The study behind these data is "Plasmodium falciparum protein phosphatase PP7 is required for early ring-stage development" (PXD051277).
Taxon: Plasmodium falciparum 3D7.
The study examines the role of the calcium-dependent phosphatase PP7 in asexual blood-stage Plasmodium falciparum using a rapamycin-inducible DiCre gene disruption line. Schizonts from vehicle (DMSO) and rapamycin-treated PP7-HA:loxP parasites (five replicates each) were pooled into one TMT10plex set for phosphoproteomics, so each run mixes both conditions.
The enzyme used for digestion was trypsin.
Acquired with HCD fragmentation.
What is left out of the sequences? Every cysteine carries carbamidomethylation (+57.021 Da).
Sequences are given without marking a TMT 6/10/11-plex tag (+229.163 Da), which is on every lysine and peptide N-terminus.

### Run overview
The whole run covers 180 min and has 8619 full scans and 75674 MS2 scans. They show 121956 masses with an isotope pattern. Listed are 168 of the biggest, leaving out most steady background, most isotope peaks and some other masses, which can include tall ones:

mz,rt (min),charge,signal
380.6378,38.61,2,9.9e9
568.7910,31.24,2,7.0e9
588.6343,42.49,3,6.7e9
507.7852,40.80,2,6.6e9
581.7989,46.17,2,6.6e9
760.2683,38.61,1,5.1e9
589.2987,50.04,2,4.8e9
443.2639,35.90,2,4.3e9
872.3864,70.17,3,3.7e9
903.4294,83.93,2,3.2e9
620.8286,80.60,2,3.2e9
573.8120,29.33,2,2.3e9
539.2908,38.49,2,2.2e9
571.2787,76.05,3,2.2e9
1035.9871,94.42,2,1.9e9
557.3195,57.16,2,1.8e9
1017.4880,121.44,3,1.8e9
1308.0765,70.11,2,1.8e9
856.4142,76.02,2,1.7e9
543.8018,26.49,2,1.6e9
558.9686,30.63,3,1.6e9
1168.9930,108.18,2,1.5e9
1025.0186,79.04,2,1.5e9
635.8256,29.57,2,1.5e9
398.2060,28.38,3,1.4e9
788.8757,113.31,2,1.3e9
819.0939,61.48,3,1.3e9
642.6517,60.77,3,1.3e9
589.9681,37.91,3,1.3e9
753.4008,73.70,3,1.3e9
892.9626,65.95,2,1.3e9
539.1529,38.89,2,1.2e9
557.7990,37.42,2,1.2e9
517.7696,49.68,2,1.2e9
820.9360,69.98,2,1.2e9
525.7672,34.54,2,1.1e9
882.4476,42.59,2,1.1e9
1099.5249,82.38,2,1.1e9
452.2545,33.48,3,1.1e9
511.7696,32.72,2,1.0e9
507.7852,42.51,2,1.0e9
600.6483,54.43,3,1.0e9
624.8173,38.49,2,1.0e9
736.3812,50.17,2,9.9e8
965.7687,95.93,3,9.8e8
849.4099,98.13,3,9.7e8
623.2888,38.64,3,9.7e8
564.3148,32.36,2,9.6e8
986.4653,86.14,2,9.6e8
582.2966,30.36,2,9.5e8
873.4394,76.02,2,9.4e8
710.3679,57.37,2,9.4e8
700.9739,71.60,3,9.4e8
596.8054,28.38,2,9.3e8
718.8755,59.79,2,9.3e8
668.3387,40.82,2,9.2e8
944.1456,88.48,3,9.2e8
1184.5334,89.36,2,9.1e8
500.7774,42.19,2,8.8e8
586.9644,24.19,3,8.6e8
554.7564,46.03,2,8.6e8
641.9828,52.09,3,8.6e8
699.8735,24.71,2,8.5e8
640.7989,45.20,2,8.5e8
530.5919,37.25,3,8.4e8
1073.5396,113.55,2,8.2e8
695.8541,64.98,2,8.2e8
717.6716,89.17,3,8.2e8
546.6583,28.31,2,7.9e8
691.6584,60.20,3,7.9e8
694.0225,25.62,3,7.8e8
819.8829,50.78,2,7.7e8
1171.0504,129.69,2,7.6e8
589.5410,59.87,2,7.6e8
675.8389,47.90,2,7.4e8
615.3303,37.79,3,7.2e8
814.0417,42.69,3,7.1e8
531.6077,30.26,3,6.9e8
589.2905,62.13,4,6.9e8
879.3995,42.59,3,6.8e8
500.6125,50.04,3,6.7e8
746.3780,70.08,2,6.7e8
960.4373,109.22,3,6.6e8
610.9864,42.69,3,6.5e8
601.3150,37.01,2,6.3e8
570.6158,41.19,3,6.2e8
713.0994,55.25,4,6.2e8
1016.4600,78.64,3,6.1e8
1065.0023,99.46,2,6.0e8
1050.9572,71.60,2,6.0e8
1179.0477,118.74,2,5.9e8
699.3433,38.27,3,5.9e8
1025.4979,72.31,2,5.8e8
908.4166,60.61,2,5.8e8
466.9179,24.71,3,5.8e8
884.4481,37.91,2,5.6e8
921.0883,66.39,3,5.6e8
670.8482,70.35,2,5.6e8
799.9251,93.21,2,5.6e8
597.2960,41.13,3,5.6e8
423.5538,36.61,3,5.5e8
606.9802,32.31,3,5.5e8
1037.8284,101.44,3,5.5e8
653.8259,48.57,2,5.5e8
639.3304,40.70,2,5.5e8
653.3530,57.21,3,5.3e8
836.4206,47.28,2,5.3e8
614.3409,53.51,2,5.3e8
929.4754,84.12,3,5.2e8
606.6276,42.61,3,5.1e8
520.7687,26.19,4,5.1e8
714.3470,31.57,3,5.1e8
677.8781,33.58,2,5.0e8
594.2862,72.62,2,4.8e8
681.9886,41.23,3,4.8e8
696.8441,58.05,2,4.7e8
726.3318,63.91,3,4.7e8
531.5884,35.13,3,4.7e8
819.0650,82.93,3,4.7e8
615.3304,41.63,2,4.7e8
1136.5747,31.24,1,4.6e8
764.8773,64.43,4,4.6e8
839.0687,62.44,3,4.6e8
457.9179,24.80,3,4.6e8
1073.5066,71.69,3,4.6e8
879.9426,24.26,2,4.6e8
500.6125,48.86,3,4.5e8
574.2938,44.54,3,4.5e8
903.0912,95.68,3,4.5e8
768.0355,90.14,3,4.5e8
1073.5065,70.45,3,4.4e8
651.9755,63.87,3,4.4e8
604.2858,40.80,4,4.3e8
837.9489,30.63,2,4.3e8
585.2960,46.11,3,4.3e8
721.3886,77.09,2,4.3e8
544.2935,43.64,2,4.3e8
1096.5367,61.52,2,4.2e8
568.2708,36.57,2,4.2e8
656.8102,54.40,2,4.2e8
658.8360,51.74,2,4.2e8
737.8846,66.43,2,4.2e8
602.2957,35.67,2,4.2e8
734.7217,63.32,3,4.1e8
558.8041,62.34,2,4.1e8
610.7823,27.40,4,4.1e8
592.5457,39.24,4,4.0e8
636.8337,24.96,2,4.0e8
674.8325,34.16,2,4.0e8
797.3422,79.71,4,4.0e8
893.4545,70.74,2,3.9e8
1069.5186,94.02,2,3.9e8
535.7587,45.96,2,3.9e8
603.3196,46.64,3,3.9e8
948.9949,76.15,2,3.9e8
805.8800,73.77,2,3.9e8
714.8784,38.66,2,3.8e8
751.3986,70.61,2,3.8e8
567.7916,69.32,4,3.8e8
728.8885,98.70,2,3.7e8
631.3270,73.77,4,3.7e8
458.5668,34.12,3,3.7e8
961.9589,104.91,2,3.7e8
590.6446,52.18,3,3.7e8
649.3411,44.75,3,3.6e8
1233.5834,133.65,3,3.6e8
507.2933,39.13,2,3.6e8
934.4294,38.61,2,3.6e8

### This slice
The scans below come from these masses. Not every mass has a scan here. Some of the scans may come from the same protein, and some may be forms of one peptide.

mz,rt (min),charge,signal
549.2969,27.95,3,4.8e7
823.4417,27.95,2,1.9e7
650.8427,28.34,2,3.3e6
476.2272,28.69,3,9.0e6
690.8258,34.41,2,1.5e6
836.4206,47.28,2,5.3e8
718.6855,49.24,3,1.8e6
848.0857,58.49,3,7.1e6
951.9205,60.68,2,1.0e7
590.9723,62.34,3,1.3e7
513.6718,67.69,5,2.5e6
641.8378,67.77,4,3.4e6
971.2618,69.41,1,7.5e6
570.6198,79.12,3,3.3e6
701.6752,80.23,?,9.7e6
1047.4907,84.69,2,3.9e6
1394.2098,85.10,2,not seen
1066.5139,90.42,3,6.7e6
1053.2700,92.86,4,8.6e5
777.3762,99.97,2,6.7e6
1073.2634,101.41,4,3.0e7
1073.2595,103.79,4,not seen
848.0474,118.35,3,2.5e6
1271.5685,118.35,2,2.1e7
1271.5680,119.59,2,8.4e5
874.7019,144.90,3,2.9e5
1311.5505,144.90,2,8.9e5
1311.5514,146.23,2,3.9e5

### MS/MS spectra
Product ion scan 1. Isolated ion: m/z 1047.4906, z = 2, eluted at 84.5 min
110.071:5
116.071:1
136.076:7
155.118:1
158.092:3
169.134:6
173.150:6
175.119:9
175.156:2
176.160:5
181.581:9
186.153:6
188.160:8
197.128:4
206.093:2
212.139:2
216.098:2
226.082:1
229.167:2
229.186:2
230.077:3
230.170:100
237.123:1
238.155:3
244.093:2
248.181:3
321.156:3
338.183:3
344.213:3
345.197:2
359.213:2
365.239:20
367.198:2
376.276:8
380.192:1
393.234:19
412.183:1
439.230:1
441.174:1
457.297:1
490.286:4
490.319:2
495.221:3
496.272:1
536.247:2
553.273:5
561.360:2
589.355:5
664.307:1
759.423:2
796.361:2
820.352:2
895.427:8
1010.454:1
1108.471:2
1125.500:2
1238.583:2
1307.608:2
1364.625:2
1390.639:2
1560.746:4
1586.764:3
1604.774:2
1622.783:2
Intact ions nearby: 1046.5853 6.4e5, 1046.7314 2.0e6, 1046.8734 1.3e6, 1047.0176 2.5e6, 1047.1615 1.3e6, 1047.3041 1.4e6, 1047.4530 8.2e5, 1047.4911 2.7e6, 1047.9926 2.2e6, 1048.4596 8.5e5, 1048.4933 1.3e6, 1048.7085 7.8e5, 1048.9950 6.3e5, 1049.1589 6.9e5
Explained peaks: y1 +R 175.119, y2 +Y 338.183, y3 +T 439.230, y4 +N 553.273, y6 +NE 796.361, y7 +V 895.427, y8 +D 1010.454, b1 +Y 393.234, b2 +P 490.286, b3 +V 589.355, y1-NH3 158.092, y2-NH3 321.156, y4-NH3 536.247, y5-H2O 664.307, b5-H3PO4 759.423, a1 365.239, a3 561.360, imm(Y) 136.076, tag ion 230.170
Best hit: YPVT[+79.9663]SINDVNENTYR
Estimated confidence: about even, 50%
Other contenders: YPVTS[+79.9663]INDVNENTYR [about even, 45%]
The fragments leave the site open.
From: Uncharacterized protein (PF3D7_1445700, Q8IL16)

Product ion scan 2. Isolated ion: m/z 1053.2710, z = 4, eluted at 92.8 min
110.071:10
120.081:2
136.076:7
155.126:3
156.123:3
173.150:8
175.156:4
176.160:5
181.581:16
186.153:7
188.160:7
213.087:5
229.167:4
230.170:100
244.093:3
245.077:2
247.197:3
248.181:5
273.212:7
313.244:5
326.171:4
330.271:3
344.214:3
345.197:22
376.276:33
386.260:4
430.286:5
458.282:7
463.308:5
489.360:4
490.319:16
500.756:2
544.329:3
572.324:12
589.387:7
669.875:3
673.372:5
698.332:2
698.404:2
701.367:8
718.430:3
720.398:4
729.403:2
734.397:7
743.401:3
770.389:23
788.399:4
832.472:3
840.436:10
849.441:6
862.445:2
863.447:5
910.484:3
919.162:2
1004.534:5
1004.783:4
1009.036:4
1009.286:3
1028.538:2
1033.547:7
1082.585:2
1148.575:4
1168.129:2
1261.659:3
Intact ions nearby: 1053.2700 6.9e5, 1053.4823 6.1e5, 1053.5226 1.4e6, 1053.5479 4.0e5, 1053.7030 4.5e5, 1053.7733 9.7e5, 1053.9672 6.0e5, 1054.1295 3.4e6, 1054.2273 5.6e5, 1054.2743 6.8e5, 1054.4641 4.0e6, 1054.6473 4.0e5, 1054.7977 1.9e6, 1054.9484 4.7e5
Explained peaks: y1 +K 376.276, y2 +N 490.319, y3 +V 589.387, y4 +E 718.430, y5 +N 832.472, y7 +NS 1033.547, y8 +D 1148.575, y9 +I 1261.659, b1 +D 345.197, b2 +L 458.282, b3 +N 572.324, b4 +E 701.367, y16-H3PO4²⁺ 1168.129, b5-H3PO4 770.389, b8-H3PO4²⁺ 669.875, b9-H3PO4²⁺ 734.397, b11-H3PO4²⁺ 840.436, a2 430.286, a3 544.329, a4 673.372, internal-PDI 326.171, internal-PKNE 698.404, internal-PKNEPD 910.484, imm(Y) 136.076, tag ion 230.170
Best hit: DLNES[+79.9663]PKNEPDIVYEEKT[+79.9663]IDNSNEVNK
Estimated confidence: more likely than not, 70%
Other contenders: DLNES[+79.9663]PKNEPDIVY[+79.9663]EEKTIDNSNEVNK [less likely, 25%]
The fragments leave the site open.
From: Uncharacterized protein (PF3D7_1445700, Q8IL16)

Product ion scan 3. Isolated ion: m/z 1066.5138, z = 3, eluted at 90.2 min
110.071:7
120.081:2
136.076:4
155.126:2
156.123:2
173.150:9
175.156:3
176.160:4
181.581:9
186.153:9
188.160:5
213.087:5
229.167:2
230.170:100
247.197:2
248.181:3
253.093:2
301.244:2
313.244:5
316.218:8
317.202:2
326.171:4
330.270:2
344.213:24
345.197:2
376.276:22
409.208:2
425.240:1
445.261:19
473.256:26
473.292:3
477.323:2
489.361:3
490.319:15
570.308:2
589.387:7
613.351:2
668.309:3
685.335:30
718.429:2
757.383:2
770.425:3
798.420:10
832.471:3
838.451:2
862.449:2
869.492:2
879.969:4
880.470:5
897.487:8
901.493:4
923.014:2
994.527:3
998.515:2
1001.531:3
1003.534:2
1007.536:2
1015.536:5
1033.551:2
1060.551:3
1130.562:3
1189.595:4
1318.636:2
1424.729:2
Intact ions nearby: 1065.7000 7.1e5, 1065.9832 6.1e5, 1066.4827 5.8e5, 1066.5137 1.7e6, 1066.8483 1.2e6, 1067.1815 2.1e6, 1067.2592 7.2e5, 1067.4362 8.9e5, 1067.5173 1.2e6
Explained peaks: y1 +K 376.276, y2 +N 490.319, y3 +V 589.387, y4 +E 718.429, y5 +N 832.471, b1 +N 344.213, b2 +E 473.256, b3 +P 570.308, b4 +D 685.335, b5 +I 798.420, b6 +V 897.487, b7 +Y 1060.551, b8 +E 1189.595, b9 +E 1318.636, b10²⁺ +K 838.451, y2-NH3 473.292, y6-H3PO4 901.493, y7-H3PO4 1015.536, y8-H3PO4 1130.562, b4-NH3 668.309, b11-H3PO4²⁺ 879.969, a1 316.218, a2 445.261, a5 770.425, a6 869.492, internal-PD 213.087, internal-PDI 326.171, internal-PDIV 425.240, imm(Y) 136.076, tag ion 230.170, b11-H3PO4²⁺+i 880.470
Best hit: NEPDIVYEEKT[+79.9663]IDNS[+79.9663]NEVNK
Estimated confidence: almost certain, 99%
From: Uncharacterized protein (PF3D7_1445700, Q8IL16)

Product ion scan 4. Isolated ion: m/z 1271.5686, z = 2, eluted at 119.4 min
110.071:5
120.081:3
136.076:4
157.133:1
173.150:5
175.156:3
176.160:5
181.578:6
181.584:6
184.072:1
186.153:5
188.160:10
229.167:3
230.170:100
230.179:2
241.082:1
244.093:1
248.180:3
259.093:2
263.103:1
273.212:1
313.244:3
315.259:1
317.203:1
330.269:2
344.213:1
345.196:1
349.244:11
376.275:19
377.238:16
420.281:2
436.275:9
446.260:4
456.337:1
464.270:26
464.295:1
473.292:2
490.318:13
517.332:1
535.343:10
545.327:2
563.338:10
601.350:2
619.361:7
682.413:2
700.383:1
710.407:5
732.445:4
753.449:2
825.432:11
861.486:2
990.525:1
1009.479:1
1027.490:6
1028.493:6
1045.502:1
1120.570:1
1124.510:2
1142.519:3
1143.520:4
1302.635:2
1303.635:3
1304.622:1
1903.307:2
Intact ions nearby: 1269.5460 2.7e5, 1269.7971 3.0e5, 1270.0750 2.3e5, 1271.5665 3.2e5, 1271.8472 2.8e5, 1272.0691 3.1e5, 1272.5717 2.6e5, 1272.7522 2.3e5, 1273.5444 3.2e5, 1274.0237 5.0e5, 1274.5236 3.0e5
Explained peaks: y1 +K 376.275, y2 +N 490.318, y3 +E 619.361, y4 +I 732.445, y5 +E 861.486, y6 +E 990.525, b1 +F 377.238, b2 +S 464.270, b3 +V 563.338, b4 +F 710.407, b5 +D 825.432, b7 +SD 1027.490, b8 +D 1142.519, y2-NH3 473.292, y3-H2O 601.350, y9-H3PO4 1302.635, b2-H2O 446.260, b3-H2O 545.327, b7-H2O 1009.479, b8-H2O 1124.510, a1 349.244, a2 436.275, a3 535.343, a4 682.413, internal-EE-H2O 241.082, internal-EN 244.093, internal-EE 259.093, internal-FD 263.103, imm(F) 120.081, tag ion 230.170, b7+i 1028.493, b8+i 1143.520, y9-H3PO4+i 1303.635
Best hit: FSVFDSDDNS[+79.9663]EEEIENK
Estimated confidence: almost certain, 99%
From: Uncharacterized protein (PF3D7_1445700, Q8IL16)

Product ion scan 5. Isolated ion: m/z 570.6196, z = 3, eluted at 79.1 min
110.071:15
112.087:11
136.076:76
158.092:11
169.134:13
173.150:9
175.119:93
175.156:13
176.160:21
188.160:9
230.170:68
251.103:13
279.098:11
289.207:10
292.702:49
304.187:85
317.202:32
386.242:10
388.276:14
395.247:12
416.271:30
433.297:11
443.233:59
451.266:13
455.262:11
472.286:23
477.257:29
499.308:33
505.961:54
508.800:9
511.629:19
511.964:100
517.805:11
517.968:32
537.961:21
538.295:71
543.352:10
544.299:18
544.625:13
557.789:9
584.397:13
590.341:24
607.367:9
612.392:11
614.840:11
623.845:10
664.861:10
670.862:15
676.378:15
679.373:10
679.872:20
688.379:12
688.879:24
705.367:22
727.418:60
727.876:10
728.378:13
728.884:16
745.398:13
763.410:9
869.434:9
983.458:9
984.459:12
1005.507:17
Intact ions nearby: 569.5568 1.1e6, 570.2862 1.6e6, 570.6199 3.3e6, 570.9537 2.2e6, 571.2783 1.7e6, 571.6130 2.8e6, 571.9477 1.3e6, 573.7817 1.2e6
Explained peaks: y1 +R 175.119, y4 +LYR 607.367, y4²⁺ 304.187, y6²⁺ +YD 443.233, b1 +S 317.202, b2 +V 416.271, y1-NH3 158.092, y3-NH3 477.257, y4-NH3 590.341, y5-NH3 705.367, y7-NH3 983.458, b3-H3PO4 499.308, b4-H3PO4 612.392, b5-H3PO4 727.418, b7-H3PO4 1005.507, a1 289.207, a2 388.276, p-H3PO4³⁺ 537.961, internal-DY-CO 251.103, internal-DY 279.098, imm(R-NH3) 112.087, imm(Y) 136.076, tag ion 230.170
Best hit: SVT[+79.9663]IDYDLYRR
Estimated confidence: almost certain, 99%
From: Uncharacterized protein (PF3D7_1445700, Q8IL16)

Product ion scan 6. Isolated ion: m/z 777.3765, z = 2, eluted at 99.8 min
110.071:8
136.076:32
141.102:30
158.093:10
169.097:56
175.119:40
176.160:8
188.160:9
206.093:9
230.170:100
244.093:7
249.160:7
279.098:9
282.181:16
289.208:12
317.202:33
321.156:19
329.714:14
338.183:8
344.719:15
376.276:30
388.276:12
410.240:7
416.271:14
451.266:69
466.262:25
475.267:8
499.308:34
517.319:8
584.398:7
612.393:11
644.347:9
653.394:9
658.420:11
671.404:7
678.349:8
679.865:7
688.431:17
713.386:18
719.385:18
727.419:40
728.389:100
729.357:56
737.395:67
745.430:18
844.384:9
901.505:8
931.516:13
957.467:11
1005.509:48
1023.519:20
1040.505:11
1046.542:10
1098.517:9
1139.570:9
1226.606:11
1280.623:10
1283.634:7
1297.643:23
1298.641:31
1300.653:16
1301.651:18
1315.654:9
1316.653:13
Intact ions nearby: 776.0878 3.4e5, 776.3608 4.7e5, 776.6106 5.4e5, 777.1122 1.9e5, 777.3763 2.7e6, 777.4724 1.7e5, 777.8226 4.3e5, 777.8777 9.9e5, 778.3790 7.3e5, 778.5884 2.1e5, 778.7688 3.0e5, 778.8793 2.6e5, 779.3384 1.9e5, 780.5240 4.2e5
Against scan 5, this peptide measures about 156.10 Da lighter. The peaks in common include that scan's b1, b2 and y1. Moved by the same mass: that scan's y4 to 451.266 (y3 here).
Explained peaks: y1 +R 175.119, y2 +Y 338.183, y3 +L 451.266, y5 +YD 729.357, y6 +D 844.384, y7 +I 957.467, b1 +S 317.202, b2 +V 416.271, y1-NH3 158.093, y2-NH3 321.156, y8-H3PO4 1040.505, y9-H3PO4 1139.570, b3-H3PO4 499.308, b4-H3PO4 612.393, b5-H3PO4 727.419, b7-H3PO4 1005.509, a1 289.208, a2 388.276, p-H3PO4²⁺ 728.389, internal-DY 279.098, imm(Y) 136.076, tag ion 230.170
Best hit: SVT[+79.9663]IDYDLYR
Estimated confidence: almost certain, 99%
From: Uncharacterized protein (PF3D7_1445700, Q8IL16)

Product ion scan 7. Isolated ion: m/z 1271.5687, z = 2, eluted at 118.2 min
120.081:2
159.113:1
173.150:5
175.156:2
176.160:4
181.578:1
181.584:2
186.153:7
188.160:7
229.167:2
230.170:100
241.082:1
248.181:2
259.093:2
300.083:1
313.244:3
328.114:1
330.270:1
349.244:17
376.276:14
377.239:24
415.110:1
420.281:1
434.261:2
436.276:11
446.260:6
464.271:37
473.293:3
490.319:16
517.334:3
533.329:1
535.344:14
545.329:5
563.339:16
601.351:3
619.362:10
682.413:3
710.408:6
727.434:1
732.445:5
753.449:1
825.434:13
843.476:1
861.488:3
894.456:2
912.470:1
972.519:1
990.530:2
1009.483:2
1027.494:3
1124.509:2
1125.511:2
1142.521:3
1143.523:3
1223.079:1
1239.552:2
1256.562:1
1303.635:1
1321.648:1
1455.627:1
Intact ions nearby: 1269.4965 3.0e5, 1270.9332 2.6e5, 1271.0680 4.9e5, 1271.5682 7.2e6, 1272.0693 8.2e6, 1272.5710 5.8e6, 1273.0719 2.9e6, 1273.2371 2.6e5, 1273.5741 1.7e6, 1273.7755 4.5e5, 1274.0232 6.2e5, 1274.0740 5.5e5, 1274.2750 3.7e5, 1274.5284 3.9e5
Same precursor as scan 4. Shared peaks include scan 4's b7, b8, y1, y2, y3, y4, y5 and y6.
Explained peaks: y1 +K 376.276, y2 +N 490.319, y3 +E 619.362, y4 +I 732.445, y5 +E 861.488, y6 +E 990.530, b1 +F 377.239, b2 +S 464.271, b3 +V 563.339, b4 +F 710.408, b5 +D 825.434, b6 +S 912.470, b7 +D 1027.494, b8 +D 1142.521, b9 +N 1256.562, y2-NH3 473.293, y3-H2O 601.351, y5-H2O 843.476, y6-H2O 972.519, b2-H2O 446.260, b3-H2O 545.329, b6-H2O 894.456, b7-H2O 1009.483, b8-H2O 1124.509, a1 349.244, a2 436.276, a3 535.344, a4 682.413, internal-EE-H2O 241.082, internal-EE 259.093, imm(F) 120.081, tag ion 230.170, b8-H2O+i 1125.511, b8+i 1143.523
Best hit: FSVFDSDDNS[+79.9663]EEEIENK
Estimated confidence: almost certain, 99%
From: Uncharacterized protein (PF3D7_1445700, Q8IL16)

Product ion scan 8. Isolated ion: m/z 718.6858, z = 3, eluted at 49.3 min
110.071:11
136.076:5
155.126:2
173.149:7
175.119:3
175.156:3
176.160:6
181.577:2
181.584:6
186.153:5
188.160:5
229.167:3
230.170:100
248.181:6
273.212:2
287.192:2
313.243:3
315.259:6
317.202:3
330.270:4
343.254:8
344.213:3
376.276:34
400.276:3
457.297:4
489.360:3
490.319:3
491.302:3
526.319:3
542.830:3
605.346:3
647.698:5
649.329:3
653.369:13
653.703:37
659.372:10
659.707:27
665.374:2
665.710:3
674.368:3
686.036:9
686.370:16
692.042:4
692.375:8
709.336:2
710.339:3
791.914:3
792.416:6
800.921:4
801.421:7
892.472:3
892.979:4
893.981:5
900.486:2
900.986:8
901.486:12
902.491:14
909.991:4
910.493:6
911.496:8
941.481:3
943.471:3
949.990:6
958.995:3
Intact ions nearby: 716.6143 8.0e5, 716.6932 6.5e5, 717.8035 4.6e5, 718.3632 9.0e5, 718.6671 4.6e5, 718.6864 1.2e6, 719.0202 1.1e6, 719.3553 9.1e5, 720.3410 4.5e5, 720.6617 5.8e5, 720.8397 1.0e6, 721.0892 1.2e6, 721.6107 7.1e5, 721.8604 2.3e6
Explained peaks: y1 +K 376.276, y2 +D 491.302, y3 +N 605.346, y4 +S 692.375, b1 +L 343.254, b2 +N 457.297, y4-H2O 674.368, b3-H3PO4 526.319, a1 315.259, tag ion 230.170
Best hit: LNS[+79.9663]NKS[+79.9663]AESNDK
Estimated confidence: about even, 60%
Other contenders: LNS[+79.9663]NKSAES[+79.9663]NDK [less likely, 20%]; LNSNKS[+79.9663]AES[+79.9663]NDK [less likely, 10%]
The fragments leave the site open.
From: Uncharacterized protein (PF3D7_1445700, Q8IL16)

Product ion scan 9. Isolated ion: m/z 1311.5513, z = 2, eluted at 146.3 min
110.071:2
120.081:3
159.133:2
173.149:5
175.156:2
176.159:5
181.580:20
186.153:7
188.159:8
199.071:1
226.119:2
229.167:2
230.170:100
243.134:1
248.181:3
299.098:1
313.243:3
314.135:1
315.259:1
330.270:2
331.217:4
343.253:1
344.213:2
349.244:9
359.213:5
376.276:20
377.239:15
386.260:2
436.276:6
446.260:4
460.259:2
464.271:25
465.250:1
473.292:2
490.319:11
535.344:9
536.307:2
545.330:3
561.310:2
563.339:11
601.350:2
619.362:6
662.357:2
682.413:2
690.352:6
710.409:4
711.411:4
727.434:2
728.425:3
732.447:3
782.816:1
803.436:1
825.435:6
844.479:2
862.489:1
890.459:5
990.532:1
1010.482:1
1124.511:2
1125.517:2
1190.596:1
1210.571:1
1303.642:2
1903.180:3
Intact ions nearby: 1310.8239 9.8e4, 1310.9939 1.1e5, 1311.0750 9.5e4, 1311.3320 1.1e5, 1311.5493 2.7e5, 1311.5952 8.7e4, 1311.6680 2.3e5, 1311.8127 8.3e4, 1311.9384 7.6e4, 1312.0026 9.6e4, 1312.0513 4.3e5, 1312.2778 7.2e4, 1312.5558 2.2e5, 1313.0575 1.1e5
Compared with scan 7, this peptide measures about 79.97 Da heavier. The peaks in common include scan 7's b3, b4, b5, y1, y2, y3, y4 and y6.
Explained peaks: y1 +K 376.276, y2 +N 490.319, y3 +E 619.362, y4 +I 732.447, y6 +EE 990.532, b1 +F 377.239, b2 +S 464.271, b3 +V 563.339, b4 +F 710.409, b5 +D 825.435, y2-NH3 473.292, y3-H2O 601.350, b2-H2O 446.260, b3-H2O 545.330, b8-H3PO4 1124.511, a1 349.244, a2 436.276, a3 535.344, a4 682.413, imm(F) 120.081, tag ion 230.170, b8-H3PO4+i 1125.517
Best hit: FSVFDS[+79.9663]DDNS[+79.9663]EEEIENK
Estimated confidence: almost certain, 99%
From: Uncharacterized protein (PF3D7_1445700, Q8IL16)

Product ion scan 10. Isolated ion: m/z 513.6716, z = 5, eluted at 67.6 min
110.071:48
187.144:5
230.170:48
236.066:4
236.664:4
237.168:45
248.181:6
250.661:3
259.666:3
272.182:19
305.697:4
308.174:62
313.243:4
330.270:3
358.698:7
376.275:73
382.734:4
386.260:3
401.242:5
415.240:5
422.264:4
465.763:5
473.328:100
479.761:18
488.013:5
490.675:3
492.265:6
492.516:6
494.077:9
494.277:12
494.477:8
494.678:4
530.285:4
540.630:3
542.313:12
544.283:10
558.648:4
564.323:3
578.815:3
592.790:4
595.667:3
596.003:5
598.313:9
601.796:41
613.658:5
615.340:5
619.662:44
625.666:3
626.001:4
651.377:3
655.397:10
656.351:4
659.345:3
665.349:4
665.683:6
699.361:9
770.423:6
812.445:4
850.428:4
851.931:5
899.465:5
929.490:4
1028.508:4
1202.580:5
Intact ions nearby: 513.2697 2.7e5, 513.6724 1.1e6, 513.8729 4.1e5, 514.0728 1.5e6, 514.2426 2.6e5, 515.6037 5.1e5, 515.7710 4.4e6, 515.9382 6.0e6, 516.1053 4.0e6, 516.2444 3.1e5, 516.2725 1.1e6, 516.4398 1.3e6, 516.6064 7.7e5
Explained peaks: y1 +K 376.275, y2 +P 473.328, y2²⁺ 237.168, y3²⁺ +H 305.697, b2²⁺ +RN 250.661, b3 +D 615.340, b3²⁺ 308.174, b4²⁺ +T 358.698, b5²⁺ +L 415.240, b6²⁺ +E 479.761, b7²⁺ +E 544.283, b8 +D 1202.580, b8²⁺ 601.796, b3-NH3 598.313, b4-NH3 699.361, b5-NH3 812.445, b8-H2O²⁺ 592.790, p-H3PO4⁵⁺ 494.077, imm(H) 110.071, tag ion 230.170, p-H3PO4⁵⁺+i 494.277, p-H3PO4⁵⁺+2i 494.477, p-H3PO4⁵⁺+3i 494.678
Best hit: RNDTLEEDLKS[+79.9663]DHPK
Estimated confidence: almost certain, 99%
From: Uncharacterized protein (PF3D7_1445700, Q8IL16)

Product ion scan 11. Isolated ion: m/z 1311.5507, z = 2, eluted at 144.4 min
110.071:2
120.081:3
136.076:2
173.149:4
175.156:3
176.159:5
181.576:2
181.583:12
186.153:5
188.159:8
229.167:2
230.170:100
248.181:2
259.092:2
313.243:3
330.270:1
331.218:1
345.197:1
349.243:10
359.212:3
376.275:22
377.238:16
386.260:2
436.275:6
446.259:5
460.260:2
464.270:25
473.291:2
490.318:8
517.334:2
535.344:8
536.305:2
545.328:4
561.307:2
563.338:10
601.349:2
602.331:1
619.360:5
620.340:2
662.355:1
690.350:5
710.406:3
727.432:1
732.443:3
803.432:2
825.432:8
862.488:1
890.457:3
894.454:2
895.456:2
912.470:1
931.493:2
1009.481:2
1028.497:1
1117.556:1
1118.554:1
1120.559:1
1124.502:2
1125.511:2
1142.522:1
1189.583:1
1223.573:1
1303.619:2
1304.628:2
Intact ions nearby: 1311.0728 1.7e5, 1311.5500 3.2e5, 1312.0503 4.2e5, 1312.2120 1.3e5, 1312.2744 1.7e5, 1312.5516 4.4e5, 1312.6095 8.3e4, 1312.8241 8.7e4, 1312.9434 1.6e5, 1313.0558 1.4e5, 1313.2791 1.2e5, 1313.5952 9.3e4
The same precursor as scan 9, but 2 min earlier. Shared peaks include that scan's b2, b3, b4, b5, y1, y2, y3 and y4.
Explained peaks: y1 +K 376.275, y2 +N 490.318, y3 +E 619.360, y4 +I 732.443, b1 +F 377.238, b2 +S 464.270, b3 +V 563.338, b4 +F 710.406, b5 +D 825.432, y2-NH3 473.291, y3-H2O 601.349, y3-NH3 602.331, b2-H2O 446.259, b3-H2O 545.328, b6-H3PO4 894.454, b7-H3PO4 1009.481, b8-H3PO4 1124.502, a1 349.243, a2 436.275, a3 535.344, internal-EE 259.092, imm(F) 120.081, tag ion 230.170, b6-H3PO4+i 895.456, b8-H3PO4+i 1125.511
Best hit: FSVFDS[+79.9663]DDNS[+79.9663]EEEIENK
Estimated confidence: almost certain, 99%
From: Uncharacterized protein (PF3D7_1445700, Q8IL16)

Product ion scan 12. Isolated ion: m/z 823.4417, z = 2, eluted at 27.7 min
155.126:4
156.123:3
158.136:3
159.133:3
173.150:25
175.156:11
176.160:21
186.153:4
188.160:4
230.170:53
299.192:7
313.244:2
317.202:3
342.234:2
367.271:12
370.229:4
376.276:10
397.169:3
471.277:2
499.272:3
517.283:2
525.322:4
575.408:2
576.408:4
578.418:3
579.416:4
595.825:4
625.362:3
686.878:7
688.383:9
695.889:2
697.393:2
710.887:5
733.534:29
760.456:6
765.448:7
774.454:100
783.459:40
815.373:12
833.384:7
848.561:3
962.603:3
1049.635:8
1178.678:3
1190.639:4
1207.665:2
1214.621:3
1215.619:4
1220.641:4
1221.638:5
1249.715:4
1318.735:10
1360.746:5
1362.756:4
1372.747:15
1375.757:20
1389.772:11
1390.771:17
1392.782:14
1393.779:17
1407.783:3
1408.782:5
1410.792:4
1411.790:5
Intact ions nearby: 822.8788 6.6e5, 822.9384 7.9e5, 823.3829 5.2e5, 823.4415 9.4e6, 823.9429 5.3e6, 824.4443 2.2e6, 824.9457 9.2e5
Explained peaks: y1 +K 376.276, y2 +K 733.534, y3 +D 848.561, y4 +N 962.603, y5 +S 1049.635, y5²⁺ 525.322, y6 +E 1178.678, y7 +A 1249.715, y7²⁺ 625.362, b1 +S[+79.9663] 397.169, b2-H3PO4 370.229, b3-H3PO4 499.272, b6-H3PO4 815.373, p-H3PO4²⁺ 774.454, tag ion 230.170
Best hit: S[+79.9663]AESNDKK
Estimated confidence: almost certain, 99%
From: Uncharacterized protein (PF3D7_1445700, Q8IL16)

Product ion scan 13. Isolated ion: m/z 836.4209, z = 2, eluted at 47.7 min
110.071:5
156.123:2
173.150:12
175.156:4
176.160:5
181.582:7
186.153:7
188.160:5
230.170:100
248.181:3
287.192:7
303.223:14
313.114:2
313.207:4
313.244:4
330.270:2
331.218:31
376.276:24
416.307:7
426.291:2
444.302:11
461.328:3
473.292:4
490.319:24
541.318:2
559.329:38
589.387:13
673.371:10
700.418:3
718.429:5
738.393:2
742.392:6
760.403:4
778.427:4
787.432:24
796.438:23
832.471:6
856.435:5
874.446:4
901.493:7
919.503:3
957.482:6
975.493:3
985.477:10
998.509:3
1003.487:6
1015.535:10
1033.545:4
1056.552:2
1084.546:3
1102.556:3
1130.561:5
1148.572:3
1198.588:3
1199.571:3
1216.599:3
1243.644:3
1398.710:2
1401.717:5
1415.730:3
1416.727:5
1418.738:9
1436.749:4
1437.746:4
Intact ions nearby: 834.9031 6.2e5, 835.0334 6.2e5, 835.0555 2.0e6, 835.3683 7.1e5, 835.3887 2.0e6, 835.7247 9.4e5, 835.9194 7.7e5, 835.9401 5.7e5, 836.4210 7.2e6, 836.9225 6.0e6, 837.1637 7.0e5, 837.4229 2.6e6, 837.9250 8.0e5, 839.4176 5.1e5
Against scan 3, the neutral mass is about 1525.69 Da lighter. Recurring here: scan 3's y1, y2, y3, y4 and y5.
Explained peaks: y1 +K 376.276, y2 +N 490.319, y3 +V 589.387, y4 +E 718.429, y5 +N 832.471, b1 +T 331.218, b2 +I 444.302, b3 +D 559.329, b4 +N 673.371, y2-NH3 473.292, y4-H2O 700.418, y6-H3PO4 901.493, y7-H3PO4 1015.535, y8-H3PO4 1130.561, y9-H3PO4 1243.644, b2-H2O 426.291, b3-H2O 541.318, b5-H3PO4 742.392, b6-H3PO4 856.435, b7-H3PO4 985.477, b8-H3PO4 1084.546, b9-H3PO4 1198.588, a1 303.223, a2 416.307, p-H3PO4²⁺ 787.432, tag ion 230.170
Best hit: TIDNS[+79.9663]NEVNK
Estimated confidence: almost certain, 99%
From: Uncharacterized protein (PF3D7_1445700, Q8IL16)

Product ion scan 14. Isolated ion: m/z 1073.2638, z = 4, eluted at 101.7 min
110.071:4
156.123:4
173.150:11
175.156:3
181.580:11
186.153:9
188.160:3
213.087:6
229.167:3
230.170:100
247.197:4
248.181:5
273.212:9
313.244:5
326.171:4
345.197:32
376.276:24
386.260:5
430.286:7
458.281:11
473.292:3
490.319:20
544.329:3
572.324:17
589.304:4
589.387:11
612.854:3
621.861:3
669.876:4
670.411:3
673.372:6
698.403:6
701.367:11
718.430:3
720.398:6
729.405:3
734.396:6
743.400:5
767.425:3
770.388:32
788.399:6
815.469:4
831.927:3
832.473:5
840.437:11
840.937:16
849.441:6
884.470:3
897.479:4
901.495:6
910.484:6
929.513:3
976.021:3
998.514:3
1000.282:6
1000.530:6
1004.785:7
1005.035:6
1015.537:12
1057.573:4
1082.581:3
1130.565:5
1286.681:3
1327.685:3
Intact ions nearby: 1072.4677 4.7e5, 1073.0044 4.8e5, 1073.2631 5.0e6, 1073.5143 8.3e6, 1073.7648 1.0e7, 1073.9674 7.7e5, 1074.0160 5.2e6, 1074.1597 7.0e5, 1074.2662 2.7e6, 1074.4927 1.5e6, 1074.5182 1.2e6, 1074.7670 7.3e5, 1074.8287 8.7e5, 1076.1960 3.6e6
Explained peaks: y1 +K 376.276, y2 +N 490.319, y3 +V 589.387, y4 +E 718.430, y5 +N 832.473, b1 +D 345.197, b2 +L 458.281, b3 +N 572.324, b4 +E 701.367, y2-NH3 473.292, y6-H3PO4 901.495, y7-H3PO4 1015.537, y8-H3PO4 1130.565, b5-H3PO4 770.388, b7-H3PO4²⁺ 612.854, b8-H3PO4²⁺ 669.876, b9-H3PO4²⁺ 734.396, b11-H3PO4²⁺ 840.437, a2 430.286, a3 544.329, a4 673.372, internal-PD 213.087, internal-PDI 326.171, internal-PKNE 698.403, internal-PKNEPD 910.484, tag ion 230.170, b11-H3PO4²⁺+i 840.937
Best hit: DLNES[+79.9663]PKNEPDIVYEEKT[+79.9663]IDNS[+79.9663]NEVNK
Estimated confidence: about even, 45%
Other contenders: DLNES[+79.9663]PKNEPDIVY[+79.9663]EEKTIDNS[+79.9663]NEVNK [about even, 40%]; DLNESPKNEPDIVY[+79.9663]EEKT[+79.9663]IDNS[+79.9663]NEVNK [less likely, 10%]
The fragments leave the site open.
From: Uncharacterized protein (PF3D7_1445700, Q8IL16)

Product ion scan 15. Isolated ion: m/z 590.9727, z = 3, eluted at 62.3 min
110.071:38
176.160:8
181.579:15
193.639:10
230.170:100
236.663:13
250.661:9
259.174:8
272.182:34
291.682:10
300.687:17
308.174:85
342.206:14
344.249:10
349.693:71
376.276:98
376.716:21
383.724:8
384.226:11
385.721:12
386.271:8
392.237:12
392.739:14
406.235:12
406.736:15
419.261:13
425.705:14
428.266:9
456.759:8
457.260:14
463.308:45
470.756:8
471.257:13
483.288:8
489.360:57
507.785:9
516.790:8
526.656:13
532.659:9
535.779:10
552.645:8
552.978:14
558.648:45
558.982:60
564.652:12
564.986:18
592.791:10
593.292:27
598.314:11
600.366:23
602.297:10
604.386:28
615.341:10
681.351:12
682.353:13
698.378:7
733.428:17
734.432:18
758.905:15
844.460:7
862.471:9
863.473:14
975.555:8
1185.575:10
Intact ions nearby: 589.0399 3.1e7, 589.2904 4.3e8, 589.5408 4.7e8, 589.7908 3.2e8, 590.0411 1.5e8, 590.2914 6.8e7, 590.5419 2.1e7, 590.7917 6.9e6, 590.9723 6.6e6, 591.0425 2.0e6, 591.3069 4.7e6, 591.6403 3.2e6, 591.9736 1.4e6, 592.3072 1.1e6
Relative to scan 10, the neutral mass is about 793.43 Da lighter. Recurring here: that scan's b2²⁺, b3, b3²⁺ and y1.
Explained peaks: y1 +K 376.276, y2 +L 489.360, y3 +D 604.386, y4 +E 733.428, y5 +E 862.471, y6 +L 975.555, b1 +R 386.271, b1²⁺ 193.639, b2²⁺ +N 250.661, b3 +D 615.341, b3²⁺ 308.174, y5-H2O 844.460, b2-NH3 483.288, b3-NH3 598.314, b4-H3PO4 698.378, b4-H3PO4²⁺ 349.693, b5-H3PO4²⁺ 406.235, b6-H3PO4²⁺ 470.756, b8-H3PO4²⁺ 592.791, tag ion 230.170
Best hit: RNDT[+79.9663]LEEDLK
Estimated confidence: almost certain, 99%
From: Uncharacterized protein (PF3D7_1445700, Q8IL16)

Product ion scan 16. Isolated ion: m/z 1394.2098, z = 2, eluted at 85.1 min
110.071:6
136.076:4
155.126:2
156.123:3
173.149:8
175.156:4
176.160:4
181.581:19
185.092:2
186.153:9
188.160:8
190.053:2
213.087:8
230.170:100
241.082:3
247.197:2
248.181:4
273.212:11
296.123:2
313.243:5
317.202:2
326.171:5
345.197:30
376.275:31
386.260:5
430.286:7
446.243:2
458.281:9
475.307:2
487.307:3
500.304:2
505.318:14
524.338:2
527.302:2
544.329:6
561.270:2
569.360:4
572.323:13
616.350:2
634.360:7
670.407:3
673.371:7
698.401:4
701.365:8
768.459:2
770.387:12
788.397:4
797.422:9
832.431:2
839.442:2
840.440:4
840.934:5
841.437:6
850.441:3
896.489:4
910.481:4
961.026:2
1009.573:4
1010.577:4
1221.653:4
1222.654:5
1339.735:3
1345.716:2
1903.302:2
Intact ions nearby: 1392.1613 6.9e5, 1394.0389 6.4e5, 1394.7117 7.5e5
Explained peaks: y1 +K 376.275, y2 +E 505.318, y3 +E 634.360, y4 +Y 797.422, y5 +V 896.489, y6 +I 1009.573, y8 +PD 1221.653, b1 +D 345.197, b2 +L 458.281, b3 +N 572.323, b4 +E 701.365, y2-H2O 487.307, y3-H2O 616.350, b5-H3PO4 770.387, b11-H3PO4²⁺ 840.440, a1 317.202, a2 430.286, a3 544.329, a4 673.371, internal-PDI 326.171, internal-PKN 569.360, internal-PKNE 698.401, internal-PKNEPD 910.481, imm(Y) 136.076, tag ion 230.170, y6+i 1010.577, y8+i 1222.654
Best hit: DLNES[+79.9663]PKNEPDIVYEEK at M+1
Estimated confidence: almost certain, 98%
From: Uncharacterized protein (PF3D7_1445700, Q8IL16)

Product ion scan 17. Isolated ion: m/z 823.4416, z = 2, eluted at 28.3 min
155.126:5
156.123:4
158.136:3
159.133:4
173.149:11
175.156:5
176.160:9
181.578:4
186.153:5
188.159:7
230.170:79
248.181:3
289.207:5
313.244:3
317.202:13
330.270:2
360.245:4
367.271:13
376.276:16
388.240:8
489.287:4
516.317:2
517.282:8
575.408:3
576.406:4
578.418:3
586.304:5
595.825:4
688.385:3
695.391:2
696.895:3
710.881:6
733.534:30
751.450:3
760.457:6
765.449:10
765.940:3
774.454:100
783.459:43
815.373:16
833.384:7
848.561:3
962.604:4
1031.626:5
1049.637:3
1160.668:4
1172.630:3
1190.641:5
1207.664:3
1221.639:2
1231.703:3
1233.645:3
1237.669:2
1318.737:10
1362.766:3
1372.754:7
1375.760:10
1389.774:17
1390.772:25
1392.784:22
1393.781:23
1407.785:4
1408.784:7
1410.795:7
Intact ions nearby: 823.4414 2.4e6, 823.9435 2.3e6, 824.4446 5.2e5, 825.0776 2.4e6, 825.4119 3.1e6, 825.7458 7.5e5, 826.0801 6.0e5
Same precursor as scan 12. A modification may sit on another residue here, which would move the fragments between the two sites. Recurring here: scan 12's y1, y2, y3 and y4.
Explained peaks: y1 +K 376.276, y2 +K 733.534, y3 +D 848.561, y4 +N 962.604, b1 +S 317.202, b2 +A 388.240, b3 +E 517.282, y5-H3PO4 1031.626, y5-H3PO4²⁺ 516.317, y6-H3PO4 1160.668, y7-H3PO4 1231.703, b4-H3PO4 586.304, b6-H3PO4 815.373, b7-H3PO4 1172.630, a1 289.207, a2 360.245, a3 489.287, p-H3PO4²⁺ 774.454, tag ion 230.170
Best hit: SAES[+79.9663]NDKK
Estimated confidence: almost certain, 99%
From: Uncharacterized protein (PF3D7_1445700, Q8IL16)

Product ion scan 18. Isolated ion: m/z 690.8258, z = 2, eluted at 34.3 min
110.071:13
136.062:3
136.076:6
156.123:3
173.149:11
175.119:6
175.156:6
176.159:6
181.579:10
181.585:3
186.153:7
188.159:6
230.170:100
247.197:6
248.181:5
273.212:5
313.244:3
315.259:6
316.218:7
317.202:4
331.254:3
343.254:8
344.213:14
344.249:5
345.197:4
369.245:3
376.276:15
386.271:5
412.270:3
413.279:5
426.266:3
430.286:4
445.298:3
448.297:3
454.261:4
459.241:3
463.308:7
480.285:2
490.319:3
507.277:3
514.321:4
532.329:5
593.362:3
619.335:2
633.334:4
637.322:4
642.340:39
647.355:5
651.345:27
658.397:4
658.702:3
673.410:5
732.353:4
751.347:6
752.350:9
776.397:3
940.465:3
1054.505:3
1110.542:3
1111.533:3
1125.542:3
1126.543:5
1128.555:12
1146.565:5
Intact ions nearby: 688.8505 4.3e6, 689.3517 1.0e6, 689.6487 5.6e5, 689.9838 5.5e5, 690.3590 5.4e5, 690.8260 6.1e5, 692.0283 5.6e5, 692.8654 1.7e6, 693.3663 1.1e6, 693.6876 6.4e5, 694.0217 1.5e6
Explained peaks: y1 +K 376.276, y2 +S 463.308, b1 +N 344.213, b2 +Y 507.277, b4 +ED 751.347, y2-H2O 445.298, y3-H3PO4 532.329, y4-H3PO4 647.355, y5-H3PO4 776.397, a1 316.218, imm(Y) 136.076, tag ion 230.170
Best hit: NYEDS[+79.9663]SK
Estimated confidence: highly likely, 95%
From: Uncharacterized protein (PF3D7_1445700, Q8IL16)

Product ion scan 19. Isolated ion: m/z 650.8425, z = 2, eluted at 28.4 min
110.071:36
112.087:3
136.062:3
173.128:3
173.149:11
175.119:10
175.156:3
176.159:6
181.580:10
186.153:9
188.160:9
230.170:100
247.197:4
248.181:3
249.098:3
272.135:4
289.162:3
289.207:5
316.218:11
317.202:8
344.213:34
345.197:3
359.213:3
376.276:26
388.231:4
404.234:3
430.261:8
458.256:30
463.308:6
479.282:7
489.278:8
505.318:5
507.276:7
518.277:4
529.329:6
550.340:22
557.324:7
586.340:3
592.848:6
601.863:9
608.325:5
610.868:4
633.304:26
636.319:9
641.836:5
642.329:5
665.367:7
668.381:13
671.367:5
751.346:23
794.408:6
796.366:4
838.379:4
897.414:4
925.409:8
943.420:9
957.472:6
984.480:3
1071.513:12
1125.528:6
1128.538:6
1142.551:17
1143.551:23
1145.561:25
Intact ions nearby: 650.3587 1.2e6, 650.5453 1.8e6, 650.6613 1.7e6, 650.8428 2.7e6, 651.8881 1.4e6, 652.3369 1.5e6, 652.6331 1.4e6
Against scan 18, the neutral mass is about 79.97 Da lighter. Recurring here: scan 18's b1, b2, b4, y1 and y2.
Explained peaks: y1 +K 376.276, y2 +S 463.308, y3 +S 550.340, y4 +D 665.367, y5 +E 794.408, y6 +Y 957.472, b1 +N 344.213, b2 +Y 507.276, b3 +E 636.319, b4 +D 751.346, b5 +S 838.379, b6 +S 925.409, a1 316.218, a2 479.282, a3 608.325, a6 897.414, p-H2O²⁺ 641.836, p-NH3²⁺ 642.329, tag ion 230.170
Best hit: NYEDSSK
Estimated confidence: almost certain, 99%
From: Uncharacterized protein (PF3D7_1445700, Q8IL16)

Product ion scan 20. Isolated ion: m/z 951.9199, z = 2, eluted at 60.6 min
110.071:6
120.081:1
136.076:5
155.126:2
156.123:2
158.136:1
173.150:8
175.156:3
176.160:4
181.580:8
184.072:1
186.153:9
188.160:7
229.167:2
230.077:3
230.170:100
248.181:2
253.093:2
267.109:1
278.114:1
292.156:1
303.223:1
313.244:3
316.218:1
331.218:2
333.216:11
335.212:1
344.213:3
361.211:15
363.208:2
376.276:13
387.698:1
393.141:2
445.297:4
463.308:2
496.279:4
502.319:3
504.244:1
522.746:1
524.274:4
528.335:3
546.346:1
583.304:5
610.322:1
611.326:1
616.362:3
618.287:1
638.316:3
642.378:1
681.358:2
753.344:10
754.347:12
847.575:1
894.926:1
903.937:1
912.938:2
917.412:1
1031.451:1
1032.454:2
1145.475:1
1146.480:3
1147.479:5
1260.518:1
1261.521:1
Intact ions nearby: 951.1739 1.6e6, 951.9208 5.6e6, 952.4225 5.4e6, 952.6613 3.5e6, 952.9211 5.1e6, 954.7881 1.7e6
Explained peaks: y1 +K 376.276, y2 +S 463.308, b1 +M 361.211, b2 +Y 524.274, b3 +N 638.316, b4 +D 753.344, b7 +YND 1145.475, y2-H2O 445.297, y3-H3PO4 546.346, a1 333.216, a2 496.279, a3 610.322, internal-YND 393.141, imm(Y) 136.076, tag ion 230.170
Best hit: MYNDYNDNT[+79.9663]SK
Estimated confidence: about even, 60%
Other contenders: MYNDYNDNTS[+79.9663]K [less likely, 30%]
The fragments leave the site open.
From: Uncharacterized protein (PF3D7_1445700, Q8IL16)

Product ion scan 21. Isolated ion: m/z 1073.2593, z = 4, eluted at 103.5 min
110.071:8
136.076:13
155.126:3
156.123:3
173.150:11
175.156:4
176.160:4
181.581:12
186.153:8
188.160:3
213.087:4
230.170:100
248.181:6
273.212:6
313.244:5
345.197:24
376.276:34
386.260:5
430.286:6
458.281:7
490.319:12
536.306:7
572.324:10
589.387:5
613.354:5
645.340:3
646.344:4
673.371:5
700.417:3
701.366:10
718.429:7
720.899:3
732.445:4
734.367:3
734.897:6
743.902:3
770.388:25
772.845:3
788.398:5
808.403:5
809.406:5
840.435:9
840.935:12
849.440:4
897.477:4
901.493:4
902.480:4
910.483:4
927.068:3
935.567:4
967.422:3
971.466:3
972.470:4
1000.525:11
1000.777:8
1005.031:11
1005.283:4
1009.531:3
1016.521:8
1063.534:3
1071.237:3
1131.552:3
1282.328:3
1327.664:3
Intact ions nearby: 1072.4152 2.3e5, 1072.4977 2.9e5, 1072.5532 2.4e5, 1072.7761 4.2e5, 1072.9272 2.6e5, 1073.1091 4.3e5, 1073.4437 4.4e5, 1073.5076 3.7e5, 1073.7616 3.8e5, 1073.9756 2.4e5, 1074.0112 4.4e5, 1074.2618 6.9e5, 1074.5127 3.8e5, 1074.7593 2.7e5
Explained peaks: y1 +K 376.276, y2 +N 490.319, y3 +V 589.387, y4 +E 718.429, b1 +D 345.197, b2 +L 458.281, b3 +N 572.324, b4 +E 701.366, y4-H2O 700.417, y6-H2O 901.493, y6-NH3 902.480, y7-NH3 1016.521, y8-NH3 1131.552, b5-H3PO4 770.388, b11-H3PO4²⁺ 840.435, a2 430.286, a4 673.371, internal-PKNEPD 910.483, imm(Y) 136.076, tag ion 230.170, b11-H3PO4²⁺+i 840.935
Best hit: DLNES[+79.9663]PKNEPDIVY[+79.9663]EEKT[+79.9663]IDNSNEVNK
Estimated confidence: less likely, 25%
Other contenders: DLNES[+79.9663]PKNEPDIVYEEKT[+79.9663]IDNS[+79.9663]NEVNK [less likely, 20%]; DLNESPKNEPDIVY[+79.9663]EEKT[+79.9663]IDNS[+79.9663]NEVNK [less likely, 20%]; DLNES[+79.9663]PKNEPDIVY[+79.9663]EEKTIDNS[+79.9663]NEVNK [less likely, 15%]
The fragments leave the site open.
From: Uncharacterized protein (PF3D7_1445700, Q8IL16)

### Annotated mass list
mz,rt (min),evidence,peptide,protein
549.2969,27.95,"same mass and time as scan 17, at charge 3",SAES[+79.9663]NDKK,Uncharacterized protein (Q8IL16)
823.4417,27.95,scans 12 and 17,SAES[+79.9663]NDKK,Uncharacterized protein (Q8IL16)
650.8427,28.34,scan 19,NYEDSSK,Uncharacterized protein (Q8IL16)
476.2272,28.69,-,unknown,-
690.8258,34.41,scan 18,NYEDS[+79.9663]SK,Uncharacterized protein (Q8IL16)
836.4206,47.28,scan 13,TIDNS[+79.9663]NEVNK,Uncharacterized protein (Q8IL16)
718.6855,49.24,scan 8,LNS[+79.9663]NKS[+79.9663]AESNDK (site uncertain),Uncharacterized protein (Q8IL16)
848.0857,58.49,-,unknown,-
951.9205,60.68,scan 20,MYNDYNDNT[+79.9663]SK (site uncertain),Uncharacterized protein (Q8IL16)
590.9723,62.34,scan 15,RNDT[+79.9663]LEEDLK,Uncharacterized protein (Q8IL16)
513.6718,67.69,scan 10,RNDTLEEDLKS[+79.9663]DHPK,Uncharacterized protein (Q8IL16)
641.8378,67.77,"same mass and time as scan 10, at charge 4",RNDTLEEDLKS[+79.9663]DHPK,Uncharacterized protein (Q8IL16)
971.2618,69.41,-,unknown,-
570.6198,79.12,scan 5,SVT[+79.9663]IDYDLYRR,Uncharacterized protein (Q8IL16)
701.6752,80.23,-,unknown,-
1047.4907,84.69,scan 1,YPVT[+79.9663]SINDVNENTYR (site uncertain),Uncharacterized protein (Q8IL16)
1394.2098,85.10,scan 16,DLNES[+79.9663]PKNEPDIVYEEK at M+1,Uncharacterized protein (Q8IL16)
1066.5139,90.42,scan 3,NEPDIVYEEKT[+79.9663]IDNS[+79.9663]NEVNK,Uncharacterized protein (Q8IL16)
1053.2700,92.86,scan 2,DLNES[+79.9663]PKNEPDIVYEEKT[+79.9663]IDNSNEVNK (site uncertain),Uncharacterized protein (Q8IL16)
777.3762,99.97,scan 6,SVT[+79.9663]IDYDLYR,Uncharacterized protein (Q8IL16)
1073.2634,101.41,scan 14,DLNES[+79.9663]PKNEPDIVYEEKT[+79.9663]IDNS[+79.9663]NEVNK (site uncertain),Uncharacterized protein (Q8IL16)
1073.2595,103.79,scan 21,DLNES[+79.9663]PKNEPDIVY[+79.9663]EEKT[+79.9663]IDNSNEVNK (site uncertain),Uncharacterized protein (Q8IL16)
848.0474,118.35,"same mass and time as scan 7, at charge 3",FSVFDSDDNS[+79.9663]EEEIENK,Uncharacterized protein (Q8IL16)
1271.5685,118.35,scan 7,FSVFDSDDNS[+79.9663]EEEIENK,Uncharacterized protein (Q8IL16)
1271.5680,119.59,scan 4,FSVFDSDDNS[+79.9663]EEEIENK,Uncharacterized protein (Q8IL16)
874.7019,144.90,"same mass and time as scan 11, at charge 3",FSVFDS[+79.9663]DDNS[+79.9663]EEEIENK,Uncharacterized protein (Q8IL16)
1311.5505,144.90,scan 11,FSVFDS[+79.9663]DDNS[+79.9663]EEEIENK,Uncharacterized protein (Q8IL16)
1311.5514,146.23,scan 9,FSVFDS[+79.9663]DDNS[+79.9663]EEEIENK,Uncharacterized protein (Q8IL16)

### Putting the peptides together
- Scans 1, 2, 3, 4, 5, 6, 7, 8, 9, 10, 11, 12, 13, 14, 15, 16, 17, 18, 19, 20 and 21: 14 peptides of Uncharacterized protein (PF3D7_1445700, Q8IL16). These scans cover residues 15-58, 89-103, 174-184, 200-206, 213-223, 229-241 and 263-277 of its 351 residues.